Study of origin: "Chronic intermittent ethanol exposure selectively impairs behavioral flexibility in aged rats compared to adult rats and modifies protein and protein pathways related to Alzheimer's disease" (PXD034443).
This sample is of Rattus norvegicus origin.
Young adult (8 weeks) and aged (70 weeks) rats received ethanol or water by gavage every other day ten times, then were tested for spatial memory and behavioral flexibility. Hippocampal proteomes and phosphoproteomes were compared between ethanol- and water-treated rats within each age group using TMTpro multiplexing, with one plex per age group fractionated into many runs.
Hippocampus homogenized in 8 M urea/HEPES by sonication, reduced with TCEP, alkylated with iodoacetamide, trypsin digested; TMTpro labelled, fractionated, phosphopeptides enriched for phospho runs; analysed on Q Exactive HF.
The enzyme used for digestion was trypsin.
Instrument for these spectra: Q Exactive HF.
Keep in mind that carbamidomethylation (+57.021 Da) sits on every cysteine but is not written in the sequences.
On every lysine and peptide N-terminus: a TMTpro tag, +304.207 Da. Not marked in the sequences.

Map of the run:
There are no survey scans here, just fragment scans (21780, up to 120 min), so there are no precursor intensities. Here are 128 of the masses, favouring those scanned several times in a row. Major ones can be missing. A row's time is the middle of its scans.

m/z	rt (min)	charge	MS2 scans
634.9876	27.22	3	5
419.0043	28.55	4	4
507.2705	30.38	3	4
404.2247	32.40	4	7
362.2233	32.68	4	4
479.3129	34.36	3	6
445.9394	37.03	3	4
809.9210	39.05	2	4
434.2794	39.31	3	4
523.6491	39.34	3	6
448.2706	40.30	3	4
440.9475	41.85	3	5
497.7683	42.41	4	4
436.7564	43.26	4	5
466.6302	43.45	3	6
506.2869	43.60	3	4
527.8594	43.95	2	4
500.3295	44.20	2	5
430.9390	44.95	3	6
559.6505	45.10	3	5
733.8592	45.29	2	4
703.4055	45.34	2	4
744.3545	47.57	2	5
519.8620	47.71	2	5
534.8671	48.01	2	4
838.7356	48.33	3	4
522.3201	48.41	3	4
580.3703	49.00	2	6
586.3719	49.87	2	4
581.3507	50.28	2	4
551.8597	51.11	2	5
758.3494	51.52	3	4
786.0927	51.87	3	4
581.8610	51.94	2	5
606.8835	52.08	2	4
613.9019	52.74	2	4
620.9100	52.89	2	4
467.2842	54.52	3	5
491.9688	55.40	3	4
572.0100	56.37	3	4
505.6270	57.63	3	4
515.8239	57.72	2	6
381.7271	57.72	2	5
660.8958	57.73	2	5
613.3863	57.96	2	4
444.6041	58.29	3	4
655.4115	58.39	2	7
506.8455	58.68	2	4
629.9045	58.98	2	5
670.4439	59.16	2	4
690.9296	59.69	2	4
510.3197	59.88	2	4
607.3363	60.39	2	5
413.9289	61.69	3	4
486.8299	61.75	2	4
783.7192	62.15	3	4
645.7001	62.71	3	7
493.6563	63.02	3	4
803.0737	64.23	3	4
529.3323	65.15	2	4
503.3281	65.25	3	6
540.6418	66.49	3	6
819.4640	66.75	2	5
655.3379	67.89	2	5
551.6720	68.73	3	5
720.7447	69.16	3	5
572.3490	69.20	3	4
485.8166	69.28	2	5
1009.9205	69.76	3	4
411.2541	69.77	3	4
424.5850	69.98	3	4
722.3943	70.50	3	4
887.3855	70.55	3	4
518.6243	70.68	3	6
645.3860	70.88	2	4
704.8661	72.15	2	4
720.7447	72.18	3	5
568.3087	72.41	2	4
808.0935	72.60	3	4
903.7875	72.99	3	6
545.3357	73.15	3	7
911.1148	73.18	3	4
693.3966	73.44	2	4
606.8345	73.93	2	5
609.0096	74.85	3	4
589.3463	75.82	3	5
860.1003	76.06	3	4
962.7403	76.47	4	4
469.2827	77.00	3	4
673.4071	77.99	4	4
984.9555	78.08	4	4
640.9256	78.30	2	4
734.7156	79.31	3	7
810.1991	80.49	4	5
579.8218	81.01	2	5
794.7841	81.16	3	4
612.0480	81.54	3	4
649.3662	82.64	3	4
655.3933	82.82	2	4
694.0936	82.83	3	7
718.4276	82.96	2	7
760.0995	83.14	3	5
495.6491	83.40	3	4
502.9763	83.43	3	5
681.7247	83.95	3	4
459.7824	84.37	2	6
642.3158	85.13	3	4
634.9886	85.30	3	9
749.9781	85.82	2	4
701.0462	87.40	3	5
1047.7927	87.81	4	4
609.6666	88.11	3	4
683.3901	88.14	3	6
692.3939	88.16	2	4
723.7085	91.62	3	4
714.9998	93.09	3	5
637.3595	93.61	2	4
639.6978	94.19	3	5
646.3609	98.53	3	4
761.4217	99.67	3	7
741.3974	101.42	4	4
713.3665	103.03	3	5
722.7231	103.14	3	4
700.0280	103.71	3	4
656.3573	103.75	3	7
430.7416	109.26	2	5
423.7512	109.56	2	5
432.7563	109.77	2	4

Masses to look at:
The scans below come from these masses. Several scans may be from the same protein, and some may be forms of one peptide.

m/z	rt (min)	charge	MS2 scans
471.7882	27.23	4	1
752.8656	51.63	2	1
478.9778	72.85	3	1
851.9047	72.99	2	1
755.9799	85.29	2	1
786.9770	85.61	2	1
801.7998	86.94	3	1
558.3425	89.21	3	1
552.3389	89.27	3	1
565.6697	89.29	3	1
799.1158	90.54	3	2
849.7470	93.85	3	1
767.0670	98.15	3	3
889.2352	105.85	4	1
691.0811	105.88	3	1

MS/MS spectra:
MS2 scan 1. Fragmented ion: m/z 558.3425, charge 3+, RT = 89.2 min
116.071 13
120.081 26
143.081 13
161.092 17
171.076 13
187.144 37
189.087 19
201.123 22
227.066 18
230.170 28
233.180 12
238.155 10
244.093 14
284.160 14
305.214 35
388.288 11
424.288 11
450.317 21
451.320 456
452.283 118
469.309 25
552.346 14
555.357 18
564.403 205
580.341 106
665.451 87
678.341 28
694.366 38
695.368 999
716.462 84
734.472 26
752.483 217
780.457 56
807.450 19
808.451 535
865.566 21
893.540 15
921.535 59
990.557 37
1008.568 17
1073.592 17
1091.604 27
Candidate: FQDLISTIK
P(correct): 99%
From: SLIT-ROBO Rho GTPase activating protein 3 (Srgap3, A0A8I6GHT9)
Peak labels: 695.37 (b3), 808.45 (b4), 451.32 (y1), 752.48 (y4), 564.40 (y2), 452.28 (b1), 580.34 (b2), 665.45 (y3), 921.54 (b5), 780.46 (a4), 990.56 (b6-18), 305.21 (tag ion), 678.34 (b3-17), 1091.60 (b7-18), 120.08 (imm(F)), 734.47 (y4-18), 201.12 (int. IS), 865.57 (y5), 189.09 (int. ST), 161.09 (int. ST-28), 1008.57 (b6), 893.54 (a5), 244.09 (int. QD), 171.08 (int. ST-18), 424.29 (a1)

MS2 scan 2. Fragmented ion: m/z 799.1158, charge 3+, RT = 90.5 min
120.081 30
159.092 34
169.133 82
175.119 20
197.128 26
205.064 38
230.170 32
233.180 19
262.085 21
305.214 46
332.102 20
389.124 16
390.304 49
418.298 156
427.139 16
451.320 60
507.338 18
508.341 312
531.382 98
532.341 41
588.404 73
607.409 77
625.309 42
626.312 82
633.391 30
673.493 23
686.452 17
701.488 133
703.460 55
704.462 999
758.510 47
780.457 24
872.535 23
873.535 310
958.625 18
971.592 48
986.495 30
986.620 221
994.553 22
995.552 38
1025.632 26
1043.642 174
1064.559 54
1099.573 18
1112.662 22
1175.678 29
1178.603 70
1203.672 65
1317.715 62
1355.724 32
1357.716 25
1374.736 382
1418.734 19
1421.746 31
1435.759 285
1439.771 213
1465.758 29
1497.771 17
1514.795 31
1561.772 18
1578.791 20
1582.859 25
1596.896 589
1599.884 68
Candidate: ILGLGDLGCNGM[+15.9949]GIPVGK
P(correct): 99%
From: NADP-dependent malic enzyme (Me1, P13697)
Peak labels: 704.46 (y4), 1374.74 (b11), 508.34 (y2), 873.54 (b6), 986.62 (b7), 1043.64 (b8), 418.30 (b1), 701.49 (b4), 531.38 (b2), 169.13 (int. PV-28), 607.41 (y3), 588.40 (b3), 1203.67 (b9), 1317.72 (b10), 451.32 (y1), 390.30 (a1), 758.51 (b5), 305.21 (tag ion), 205.06 (int. GM[+15.9949]), 1514.80 (b13-64), 1175.68 (a9), 197.13 (int. PV), 1025.63 (b8-18), 1357.72 (b11-17), 673.49 (a4), 262.09 (int. GM[+15.9949]G), 332.10 (int. GCN), 1578.79 (b13), 958.63 (a7), 1561.77 (b13-17), 686.45 (y4-18), 389.12 (int. GCNG)

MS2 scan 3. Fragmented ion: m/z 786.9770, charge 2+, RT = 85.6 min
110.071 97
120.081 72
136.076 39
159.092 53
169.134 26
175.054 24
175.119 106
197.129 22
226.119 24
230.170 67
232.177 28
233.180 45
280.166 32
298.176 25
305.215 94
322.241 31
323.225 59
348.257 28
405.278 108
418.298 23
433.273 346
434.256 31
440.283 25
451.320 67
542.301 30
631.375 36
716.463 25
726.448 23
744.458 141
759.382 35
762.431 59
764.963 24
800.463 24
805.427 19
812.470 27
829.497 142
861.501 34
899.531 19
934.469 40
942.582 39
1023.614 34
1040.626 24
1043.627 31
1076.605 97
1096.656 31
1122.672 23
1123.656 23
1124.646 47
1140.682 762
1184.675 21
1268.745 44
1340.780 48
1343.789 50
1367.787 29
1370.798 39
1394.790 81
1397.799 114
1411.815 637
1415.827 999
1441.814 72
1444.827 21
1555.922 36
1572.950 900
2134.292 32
Candidate: QPTLPVTMLIR
P(correct): 99%
From: Nuclear pore complex protein Nup50 (Nup50, O08587)
Peak labels: 1572.95 (prec), 1140.68 (y10), 433.27 (b1), 829.50 (y7), 744.46 (b4), 405.28 (a1), 175.12 (y1), 305.22 (tag ion), 942.58 (y8), 631.38 (b3), 1023.61 (b7-18), 280.17 (int. PVT-18), 1043.63 (y9), 542.30 (int. PVTML), 812.47 (y7-17), 716.46 (a4), 298.18 (int. PVT), 1122.67 (y10-18), 1123.66 (y10-17), 726.45 (b4-18)

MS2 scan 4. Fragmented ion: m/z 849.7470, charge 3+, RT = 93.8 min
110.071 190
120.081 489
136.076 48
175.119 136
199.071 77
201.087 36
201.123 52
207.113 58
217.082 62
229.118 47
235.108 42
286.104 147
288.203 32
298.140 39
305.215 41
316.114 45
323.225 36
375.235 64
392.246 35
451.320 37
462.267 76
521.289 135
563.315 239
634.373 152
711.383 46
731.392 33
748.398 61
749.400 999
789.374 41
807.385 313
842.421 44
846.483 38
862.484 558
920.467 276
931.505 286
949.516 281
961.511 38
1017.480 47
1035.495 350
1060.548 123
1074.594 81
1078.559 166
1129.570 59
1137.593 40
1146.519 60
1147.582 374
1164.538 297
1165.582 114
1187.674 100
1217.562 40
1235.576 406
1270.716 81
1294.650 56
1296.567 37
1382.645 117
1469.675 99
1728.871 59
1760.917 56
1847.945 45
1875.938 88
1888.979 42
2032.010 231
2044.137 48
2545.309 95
Candidate: SELDLSESFAEDLEDTSSIR
P(correct): 99%
From: Synaptotagmin-like protein 5 (Sytl5, Q812E4)
Peak labels: 749.40 (b4), 862.48 (b5), 120.08 (imm(F)), 1235.58 (y11), 1147.58 (b8-18), 1035.50 (y9), 807.39 (y7), 1164.54 (y10), 931.51 (b6-18), 949.52 (b6), 920.47 (y8), 563.32 (y5), 1078.56 (b7), 634.37 (b3), 175.12 (y1), 521.29 (b2), 1060.55 (b7-18), 1382.65 (y12), 1165.58 (b8), 1469.68 (y13), 199.07 (int. SE-18), 462.27 (y4), 375.24 (y3), 217.08 (int. SE), 1146.52 (y10-18), 207.11 (int. SF-28), 1294.65 (b9-18), 201.12 (int. LS), 229.12 (int. LD), 1017.48 (y9-18), 316.11 (int. AED), 235.11 (int. SF), 789.37 (y7-18), 305.22 (tag ion), 1137.59 (a8), 1217.56 (y11-18), 201.09 (int. AE), 392.25 (b1), 731.39 (b4-18), 288.20 (y2)

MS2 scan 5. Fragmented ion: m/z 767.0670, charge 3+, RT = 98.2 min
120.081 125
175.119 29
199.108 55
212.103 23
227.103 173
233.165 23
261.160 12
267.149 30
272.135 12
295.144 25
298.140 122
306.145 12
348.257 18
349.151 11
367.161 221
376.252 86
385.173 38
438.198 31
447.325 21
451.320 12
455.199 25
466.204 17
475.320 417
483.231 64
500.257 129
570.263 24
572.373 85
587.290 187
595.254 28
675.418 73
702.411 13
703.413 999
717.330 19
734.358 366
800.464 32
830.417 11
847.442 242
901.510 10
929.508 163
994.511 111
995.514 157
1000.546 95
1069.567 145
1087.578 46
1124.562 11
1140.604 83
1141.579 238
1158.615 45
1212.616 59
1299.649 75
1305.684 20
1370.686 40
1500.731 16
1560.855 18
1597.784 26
Candidate: AVPMPEASAFFIFSPNNR
P(correct): 99%
From: Voltage-dependent L-type calcium channel subunit alpha-1C (Cacna1c, P22002)
Peak labels: 703.41 (b4), 475.32 (b2), 734.36 (y6), 847.44 (y7), 1141.58 (y9), 587.29 (y5), 227.10 (int. PE), 929.51 (b6), 1069.57 (b8-18), 500.26 (y4), 120.08 (imm(F)), 298.14 (int. PEA), 994.51 (y8), 1000.55 (b7), 376.25 (b1), 572.37 (b3), 1140.60 (b9-18), 1299.65 (y11), 675.42 (a4), 483.23 (y4-17), 1212.62 (y10), 199.11 (int. PE-28), 1087.58 (b8), 1158.62 (b9), 1370.69 (y12), 385.17 (int. PEAS), 800.46 (b5), 267.15 (int. FF-28), 175.12 (y1), 455.20 (int. PMPE), 295.14 (int. FF), 570.26 (y5-17), 212.10 (int. PN), 233.17 (int. FI-28), 447.33 (a2), 1305.68 (b10), 717.33 (y6-17), 348.26 (a1), 261.16 (int. FI), 306.15 (int. SAF), 272.14 (y2-17), 1124.56 (y9-17), 830.42 (y7-17), 901.51 (a6)

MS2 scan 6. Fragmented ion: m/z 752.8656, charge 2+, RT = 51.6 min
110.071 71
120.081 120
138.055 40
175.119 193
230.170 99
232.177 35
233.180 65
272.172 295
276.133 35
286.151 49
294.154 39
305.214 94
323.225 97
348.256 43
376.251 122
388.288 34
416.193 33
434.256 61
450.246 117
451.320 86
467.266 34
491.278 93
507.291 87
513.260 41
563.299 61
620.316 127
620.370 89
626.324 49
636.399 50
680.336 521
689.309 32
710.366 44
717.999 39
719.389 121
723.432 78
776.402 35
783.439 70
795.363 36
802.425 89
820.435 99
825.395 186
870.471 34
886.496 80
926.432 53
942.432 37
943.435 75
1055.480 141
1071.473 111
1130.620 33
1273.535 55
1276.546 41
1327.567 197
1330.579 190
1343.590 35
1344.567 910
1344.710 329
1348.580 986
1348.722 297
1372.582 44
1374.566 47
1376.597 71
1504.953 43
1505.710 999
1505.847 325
Candidate: EEFDTEFQR
P(correct): 99%
From: Selenoprotein O (Selenoo, B2GVA1)
Peak labels: 680.34 (y5), 175.12 (y1), 825.40 (b4), 1055.48 (b6), 120.08 (imm(F)), 450.25 (y3), 1071.47 (y8), 305.21 (tag ion), 434.26 (b1), 563.30 (b2), 286.15 (y2-17), 710.37 (b3), 942.43 (y7), 795.36 (y6)

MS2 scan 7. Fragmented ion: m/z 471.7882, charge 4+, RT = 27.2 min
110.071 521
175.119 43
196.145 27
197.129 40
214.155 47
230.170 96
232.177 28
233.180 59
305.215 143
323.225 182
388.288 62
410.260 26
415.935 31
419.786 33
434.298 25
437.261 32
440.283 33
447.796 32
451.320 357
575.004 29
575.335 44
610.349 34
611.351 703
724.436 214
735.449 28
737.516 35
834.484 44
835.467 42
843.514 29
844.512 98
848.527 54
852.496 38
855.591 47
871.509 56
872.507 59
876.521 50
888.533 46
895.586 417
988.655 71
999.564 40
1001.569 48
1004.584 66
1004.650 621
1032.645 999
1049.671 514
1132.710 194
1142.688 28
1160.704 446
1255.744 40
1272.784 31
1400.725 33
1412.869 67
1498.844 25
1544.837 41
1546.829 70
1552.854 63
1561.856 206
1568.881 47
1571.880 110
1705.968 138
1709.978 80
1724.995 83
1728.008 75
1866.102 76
Candidate: KTGHQICK
P(correct): 99%
From: CXXC-type zinc finger protein 4 (Cxxc4, Q9EQC9) (or a close relative)
Peak labels: 1032.65 (b4), 611.35 (y2), 1004.65 (a4), 110.07 (imm(H)), 1160.70 (b5), 895.59 (b3), 451.32 (y1), 724.44 (y3), 1132.71 (a5), 305.22 (tag ion), 834.48 (y4-18), 835.47 (y4-17), 852.50 (y4), 737.52 (b1), 419.79 (b2(2+)), 1142.69 (b5-18), 434.30 (y1-17)

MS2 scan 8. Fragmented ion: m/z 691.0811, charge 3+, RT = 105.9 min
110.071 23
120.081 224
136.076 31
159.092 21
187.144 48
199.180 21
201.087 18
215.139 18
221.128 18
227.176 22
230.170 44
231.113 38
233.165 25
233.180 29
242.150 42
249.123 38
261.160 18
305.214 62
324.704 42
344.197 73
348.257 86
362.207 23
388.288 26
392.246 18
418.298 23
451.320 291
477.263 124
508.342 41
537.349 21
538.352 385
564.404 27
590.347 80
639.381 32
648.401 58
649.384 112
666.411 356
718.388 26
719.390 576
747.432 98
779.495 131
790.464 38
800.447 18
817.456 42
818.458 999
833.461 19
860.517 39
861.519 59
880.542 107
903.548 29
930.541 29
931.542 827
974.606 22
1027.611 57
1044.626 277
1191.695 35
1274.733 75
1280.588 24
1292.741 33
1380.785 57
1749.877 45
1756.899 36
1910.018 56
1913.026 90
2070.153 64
Candidate: GN[+0.9840]LEVLLFTIQSK
P(correct): 98%
From: Spectrin beta chain (Sptbn1, A6JQC5)
Peak labels: 818.46 (b5), 931.54 (b6), 719.39 (b4), 538.35 (y2), 666.41 (y3), 451.32 (y1), 1044.63 (b7), 120.08 (imm(F)), 779.50 (y4), 477.26 (b2), 649.38 (y3-17), 880.54 (y5), 590.35 (b3), 1274.73 (b9-18), 344.20 (int. LFT-18), 305.21 (tag ion), 648.40 (y3-18), 1027.61 (y6), 187.14 (int. TI-28), 324.70 (y3-18(2+)), 242.15 (int. IQ), 231.11 (int. FT-18), 249.12 (int. FT), 790.46 (a5), 1191.70 (b8), 1292.74 (b9), 903.55 (a6), 233.17 (int. LF-28), 362.21 (int. LFT), 227.18 (int. LL), 199.18 (int. LL-28), 221.13 (int. FT-28), 261.16 (int. LF), 215.14 (int. TI), 800.45 (b5-18)

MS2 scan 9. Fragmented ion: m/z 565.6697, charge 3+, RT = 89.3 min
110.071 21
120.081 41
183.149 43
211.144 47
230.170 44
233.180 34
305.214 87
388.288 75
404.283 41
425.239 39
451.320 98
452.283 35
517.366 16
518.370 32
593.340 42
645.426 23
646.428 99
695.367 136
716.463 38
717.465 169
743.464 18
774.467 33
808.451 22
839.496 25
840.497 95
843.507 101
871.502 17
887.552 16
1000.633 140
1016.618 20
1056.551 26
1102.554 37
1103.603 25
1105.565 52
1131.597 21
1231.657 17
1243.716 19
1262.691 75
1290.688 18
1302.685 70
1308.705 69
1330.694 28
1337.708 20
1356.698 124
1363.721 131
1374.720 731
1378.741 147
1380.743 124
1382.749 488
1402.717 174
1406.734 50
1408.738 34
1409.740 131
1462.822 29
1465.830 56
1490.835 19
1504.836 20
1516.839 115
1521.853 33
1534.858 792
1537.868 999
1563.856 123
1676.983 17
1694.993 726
Candidate: no peptide assigned

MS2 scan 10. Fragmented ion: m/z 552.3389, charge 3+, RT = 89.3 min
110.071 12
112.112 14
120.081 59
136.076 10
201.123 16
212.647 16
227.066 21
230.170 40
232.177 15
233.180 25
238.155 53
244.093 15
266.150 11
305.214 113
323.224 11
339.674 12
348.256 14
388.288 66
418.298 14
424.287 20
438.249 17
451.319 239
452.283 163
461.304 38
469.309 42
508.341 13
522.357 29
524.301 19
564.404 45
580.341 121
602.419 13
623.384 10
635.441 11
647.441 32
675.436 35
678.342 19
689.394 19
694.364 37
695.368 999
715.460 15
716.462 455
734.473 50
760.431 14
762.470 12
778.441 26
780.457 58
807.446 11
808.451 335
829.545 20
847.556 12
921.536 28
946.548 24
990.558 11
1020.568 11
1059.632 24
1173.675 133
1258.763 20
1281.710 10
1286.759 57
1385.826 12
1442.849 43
Compared with scan 1, this peptide measures about 18.01 Da lighter. The peaks in common include scan 1's b1, b2, b3, b4, b5, y1 and y2. Moved by the same mass: scan 1's y3 to 647.44, y4 to 734.47, y5 to 847.56.
Candidate: FQDLIST[-18.0106]IK
P(correct): 75%
Next best: FQDLIS[-18.0106]TIK (prob. 15%)
Positional isomers that this scan does not fully resolve.
From: SLIT-ROBO Rho GTPase activating protein 3 (Srgap3, A0A8I6GHT9)
Peak labels, taking the likeliest candidate: 695.37 (b3), 716.46 (y4-18), 808.45 (b4), 451.32 (y1), 452.28 (b1), 580.34 (b2), 305.21 (tag ion), 120.08 (imm(F)), 780.46 (a4), 734.47 (y4), 564.40 (y2), 647.44 (y3), 921.54 (b5), 829.55 (y5-18), 678.34 (b3-17), 201.12 (int. IS), 244.09 (int. QD), 847.56 (y5), 990.56 (b6-18)

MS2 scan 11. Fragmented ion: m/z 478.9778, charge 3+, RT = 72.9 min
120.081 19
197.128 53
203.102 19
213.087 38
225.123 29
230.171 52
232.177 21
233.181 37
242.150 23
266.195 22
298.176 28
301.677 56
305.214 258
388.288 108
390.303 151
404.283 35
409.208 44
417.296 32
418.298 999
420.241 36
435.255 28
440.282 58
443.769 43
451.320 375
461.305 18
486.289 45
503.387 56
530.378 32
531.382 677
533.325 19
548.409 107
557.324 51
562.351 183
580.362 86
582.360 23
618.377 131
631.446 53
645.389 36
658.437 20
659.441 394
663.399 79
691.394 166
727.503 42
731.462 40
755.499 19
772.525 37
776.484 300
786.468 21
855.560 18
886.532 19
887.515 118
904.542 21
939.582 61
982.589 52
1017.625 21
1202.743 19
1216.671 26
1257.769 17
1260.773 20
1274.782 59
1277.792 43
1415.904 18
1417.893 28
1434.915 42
Candidate: LLQLT[-18.0106]EK
P(correct): 85%
Next best: none of these (prob. 15%)
From: Spectrin beta chain (Sptbn1, A6JQC5)
Peak labels: 418.30 (b1), 531.38 (b2), 659.44 (b3), 451.32 (y1), 776.48 (y4), 305.21 (tag ion), 562.35 (y2-18), 390.30 (a1), 887.52 (y5-17), 580.36 (y2), 663.40 (y3), 503.39 (a2), 631.45 (a3), 197.13 (int. LT[-18.0106]), 443.77 (y5-18(2+)), 1434.92 (prec), 213.09 (int. T[-18.0106]E), 772.53 (b4), 645.39 (y3-18), 242.15 (int. LQ), 904.54 (y5), 1017.63 (y6), 755.50 (b4-17), 886.53 (y5-18), 855.56 (b5)

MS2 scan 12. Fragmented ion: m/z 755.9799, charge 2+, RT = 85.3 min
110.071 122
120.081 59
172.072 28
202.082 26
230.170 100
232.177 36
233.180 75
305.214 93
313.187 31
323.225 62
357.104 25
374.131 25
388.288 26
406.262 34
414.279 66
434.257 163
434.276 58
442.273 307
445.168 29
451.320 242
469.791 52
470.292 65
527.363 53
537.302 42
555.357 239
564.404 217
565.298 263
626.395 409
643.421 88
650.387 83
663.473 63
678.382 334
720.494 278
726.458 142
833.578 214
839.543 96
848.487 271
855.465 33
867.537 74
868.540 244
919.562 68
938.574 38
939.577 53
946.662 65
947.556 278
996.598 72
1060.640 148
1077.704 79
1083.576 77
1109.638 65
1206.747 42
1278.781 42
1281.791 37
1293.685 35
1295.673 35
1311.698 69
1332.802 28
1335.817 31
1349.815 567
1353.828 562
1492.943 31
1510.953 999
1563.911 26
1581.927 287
Candidate: EMILGVLK
P(correct): 99%
From: Synaptotagmin-like protein 5 (Sytl5, Q812E4)
Peak labels: 1510.95 (prec), 678.38 (b3), 947.56 (b6), 720.49 (y4), 848.49 (b5), 565.30 (b2), 451.32 (y1), 564.40 (y2), 833.58 (y5), 434.26 (b1), 1060.64 (b7), 305.21 (tag ion), 650.39 (a3), 1077.70 (y7), 919.56 (a6), 946.66 (y6), 663.47 (y3), 537.30 (a2), 406.26 (a1)

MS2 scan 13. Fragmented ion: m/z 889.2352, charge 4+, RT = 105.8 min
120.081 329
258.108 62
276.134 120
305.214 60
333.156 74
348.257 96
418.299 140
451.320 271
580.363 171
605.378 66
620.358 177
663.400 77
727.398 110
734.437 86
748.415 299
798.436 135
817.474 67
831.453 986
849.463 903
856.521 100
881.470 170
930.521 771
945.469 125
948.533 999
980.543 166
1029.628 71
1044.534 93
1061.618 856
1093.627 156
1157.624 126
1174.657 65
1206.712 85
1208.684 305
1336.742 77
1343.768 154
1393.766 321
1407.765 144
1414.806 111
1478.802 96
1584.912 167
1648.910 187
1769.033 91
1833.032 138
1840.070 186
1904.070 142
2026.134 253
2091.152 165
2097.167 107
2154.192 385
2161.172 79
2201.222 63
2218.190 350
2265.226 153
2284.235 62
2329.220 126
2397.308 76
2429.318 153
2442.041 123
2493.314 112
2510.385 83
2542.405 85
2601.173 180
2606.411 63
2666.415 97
Candidate: LSDQTVLFQGAGEAALGIAHLIVM[+15.9949]AM[+15.9949]EK
P(correct): 99%
From: NADP-dependent malic enzyme (Me1, P13697)
Peak labels: 948.53 (b6), 831.45 (b5-18), 849.46 (b5), 1061.62 (b7), 930.52 (b6-18), 2154.19 (y19-64), 2218.19 (y19), 120.08 (imm(F)), 1393.77 (b10), 1208.68 (b8), 748.42 (b4), 451.32 (y1), 2026.13 (y17-64), 1648.91 (y12), 1840.07 (y15-64), 620.36 (b3), 580.36 (y2), 881.47 (y5-64), 1584.91 (y12-64), 980.54 (y6-64), 1093.63 (y7-64), 1343.77 (y9-64), 2429.32 (y21-64), 1407.77 (y9), 1904.07 (y15), 418.30 (b1), 1833.03 (y14), 798.44 (y4), 1157.62 (y7), 2329.22 (y20-17), 945.47 (y5), 276.13 (int. FQ), 2493.31 (y21), 1414.81 (y10-64), 727.40 (y3), 2097.17 (y18-64), 1478.80 (y10), 1044.53 (y6), 1769.03 (y14-64), 734.44 (y4-64), 1206.71 (y8-64), 2542.41 (y22-64), 2510.39 (b22), 2161.17 (y18), 1336.74 (b9), 663.40 (y3-64), 2397.31 (b21), 333.16 (int. FQG), 2606.41 (y22), 258.11 (int. AGE), 2284.24 (b20), 305.21 (tag ion)

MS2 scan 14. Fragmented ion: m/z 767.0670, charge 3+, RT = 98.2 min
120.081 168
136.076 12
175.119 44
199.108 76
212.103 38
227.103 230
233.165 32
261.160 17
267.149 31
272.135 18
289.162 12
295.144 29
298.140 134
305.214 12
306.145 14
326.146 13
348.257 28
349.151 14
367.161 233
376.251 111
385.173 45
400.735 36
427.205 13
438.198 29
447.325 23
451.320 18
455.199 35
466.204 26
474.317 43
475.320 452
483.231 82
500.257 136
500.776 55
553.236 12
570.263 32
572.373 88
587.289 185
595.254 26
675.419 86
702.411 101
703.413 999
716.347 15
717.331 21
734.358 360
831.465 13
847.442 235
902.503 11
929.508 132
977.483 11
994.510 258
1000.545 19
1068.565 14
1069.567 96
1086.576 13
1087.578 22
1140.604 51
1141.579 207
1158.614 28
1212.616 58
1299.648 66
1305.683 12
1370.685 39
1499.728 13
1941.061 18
Same precursor as scan 5 and at about the same time. Shared peaks include scan 5's y5, y6, y7, y8, y9, y10, y11 and y12.
Candidate: AVPMPEASAFFIFSPNNR
P(correct): 99%
From: Voltage-dependent L-type calcium channel subunit alpha-1C (Cacna1c, P22002)
Peak labels: 703.41 (b4), 475.32 (b2), 734.36 (y6), 994.51 (y8), 847.44 (y7), 227.10 (int. PE), 1141.58 (y9), 587.29 (y5), 120.08 (imm(F)), 500.26 (y4), 298.14 (int. PEA), 929.51 (b6), 376.25 (b1), 1069.57 (b8-18), 572.37 (b3), 675.42 (a4), 483.23 (y4-17), 199.11 (int. PE-28), 1299.65 (y11), 1212.62 (y10), 1140.60 (b9-18), 385.17 (int. PEAS), 175.12 (y1), 1370.69 (y12), 212.10 (int. PN), 455.20 (int. PMPE), 233.17 (int. FI-28), 570.26 (y5-17), 267.15 (int. FF-28), 295.14 (int. FF), 1158.61 (b9), 348.26 (a1), 447.33 (a2), 1087.58 (b8), 717.33 (y6-17), 1000.55 (b7), 272.14 (y2-17), 261.16 (int. FI), 716.35 (y6-18), 306.15 (int. SAF), 1499.73 (y13), 326.15 (int. PNN), 289.16 (y2), 305.21 (tag ion), 1305.68 (b10), 977.48 (y8-17)

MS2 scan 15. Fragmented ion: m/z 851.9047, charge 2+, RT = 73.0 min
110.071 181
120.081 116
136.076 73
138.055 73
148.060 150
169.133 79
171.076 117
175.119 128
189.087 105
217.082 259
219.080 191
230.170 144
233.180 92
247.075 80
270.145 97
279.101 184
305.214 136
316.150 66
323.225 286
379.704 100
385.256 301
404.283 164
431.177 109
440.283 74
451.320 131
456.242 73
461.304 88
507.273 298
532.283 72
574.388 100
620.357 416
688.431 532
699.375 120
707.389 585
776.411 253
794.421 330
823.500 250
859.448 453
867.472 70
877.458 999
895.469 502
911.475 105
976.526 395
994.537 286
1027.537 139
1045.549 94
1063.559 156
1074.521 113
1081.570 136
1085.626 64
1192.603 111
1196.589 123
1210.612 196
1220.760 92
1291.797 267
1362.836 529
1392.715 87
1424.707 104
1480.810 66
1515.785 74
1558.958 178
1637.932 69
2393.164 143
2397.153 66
Candidate: SDISSTVSEVDME
P(correct): 99%
From: Pre-rRNA-processing protein TSR1 homolog (Tsr1, D3ZEM8)
Peak labels: 877.46 (b6-18), 707.39 (b4), 895.47 (b6), 620.36 (b3), 976.53 (b7-18), 794.42 (b5), 507.27 (b2), 994.54 (b7), 217.08 (int. SE), 776.41 (b5-18), 1210.61 (b9), 219.08 (int. DM-28), 279.10 (y2), 1063.56 (b8-18), 148.06 (y1), 305.21 (tag ion), 1081.57 (b8), 171.08 (int. ST-18), 1192.60 (b9-18), 431.18 (int. SEVD), 189.09 (int. ST), 1424.71 (b11), 247.08 (int. DM), 867.47 (a6), 316.15 (int. DIS)

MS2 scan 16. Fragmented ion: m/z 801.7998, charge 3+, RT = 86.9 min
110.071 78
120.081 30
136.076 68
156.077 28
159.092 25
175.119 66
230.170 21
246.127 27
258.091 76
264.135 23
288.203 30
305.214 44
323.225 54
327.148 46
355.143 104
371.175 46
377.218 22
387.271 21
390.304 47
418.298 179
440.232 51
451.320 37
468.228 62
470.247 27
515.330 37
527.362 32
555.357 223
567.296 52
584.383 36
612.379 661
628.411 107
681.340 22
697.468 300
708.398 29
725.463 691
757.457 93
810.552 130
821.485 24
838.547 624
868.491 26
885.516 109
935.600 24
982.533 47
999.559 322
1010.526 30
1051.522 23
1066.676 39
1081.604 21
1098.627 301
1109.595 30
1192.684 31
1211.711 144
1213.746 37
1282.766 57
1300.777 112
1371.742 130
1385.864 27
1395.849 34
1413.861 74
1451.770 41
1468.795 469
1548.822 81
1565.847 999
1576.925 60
Candidate: IHGLLPPCIVNQEIQVLR
P(correct): 99%
From: NADP-dependent malic enzyme (Me1, P13697)
Peak labels: 1565.85 (y13), 725.46 (b4), 612.38 (b3), 838.55 (b5), 1468.80 (y12), 999.56 (y8), 1098.63 (y9), 697.47 (a4), 555.36 (b2), 418.30 (b1), 1211.71 (y10), 1371.74 (y11), 810.55 (a5), 885.52 (y7), 628.41 (y5), 355.14 (int. PPC), 757.46 (y6), 1548.82 (y13-17), 110.07 (imm(H)), 258.09 (int. PC), 175.12 (y1), 468.23 (int. LPPC), 567.30 (int. PPCIV), 982.53 (y8-17), 390.30 (a1), 371.18 (int. PCI), 305.21 (tag ion), 1451.77 (y12-17), 515.33 (y4), 584.38 (a3), 527.36 (a2), 1192.68 (b8), 288.20 (y2), 470.25 (int. PCIV), 868.49 (y7-17), 935.60 (b6), 681.34 (int. PPCIVN), 387.27 (y3), 1081.60 (y9-17)

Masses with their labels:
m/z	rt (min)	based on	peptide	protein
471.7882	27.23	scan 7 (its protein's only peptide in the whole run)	KTGHQICK	Cxxc4 (or a close relative) (rests on one peptide)
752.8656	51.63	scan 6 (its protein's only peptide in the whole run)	EEFDTEFQR	Selenoo (rests on one peptide)
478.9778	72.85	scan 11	LLQLT[-18.0106]EK	Sptbn1
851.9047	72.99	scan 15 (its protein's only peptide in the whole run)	SDISSTVSEVDME	Tsr1 (rests on one peptide)
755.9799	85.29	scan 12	EMILGVLK	Sytl5
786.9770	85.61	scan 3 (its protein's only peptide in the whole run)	QPTLPVTMLIR	Nup50 (rests on one peptide)
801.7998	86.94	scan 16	IHGLLPPCIVNQEIQVLR	Me1
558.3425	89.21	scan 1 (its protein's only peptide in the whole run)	FQDLISTIK	Srgap3 (rests on one peptide)
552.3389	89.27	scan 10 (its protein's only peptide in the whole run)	FQDLIST[-18.0106]IK (site uncertain)	Srgap3 (rests on one peptide)
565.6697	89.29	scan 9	unassigned	-
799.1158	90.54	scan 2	ILGLGDLGCNGM[+15.9949]GIPVGK	Me1
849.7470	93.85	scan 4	SELDLSESFAEDLEDTSSIR	Sytl5
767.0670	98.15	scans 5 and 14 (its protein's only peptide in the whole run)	AVPMPEASAFFIFSPNNR	Cacna1c (rests on one peptide)
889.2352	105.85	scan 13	LSDQTVLFQGAGEAALGIAHLIVM[+15.9949]AM[+15.9949]EK	Me1
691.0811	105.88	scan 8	GN[+0.9840]LEVLLFTIQSK	Sptbn1

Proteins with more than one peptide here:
- Scans 2, 13 and 16: 3 peptides of NADP-dependent malic enzyme (Me1, P13697). These scans cover residues 40-57, 156-173 and 292-319 of its 572 residues.
- Scans 4 and 12: 2 peptides of Synaptotagmin-like protein 5 (Sytl5, Q812E4). These scans cover residues 19-26 and 325-344 of its 753 residues.
- Scans 8 and 11: 2 peptides of Spectrin beta chain (Sptbn1, A6JQC5). These scans cover residues 360-372 and 1992-1998 of its 2363 residues.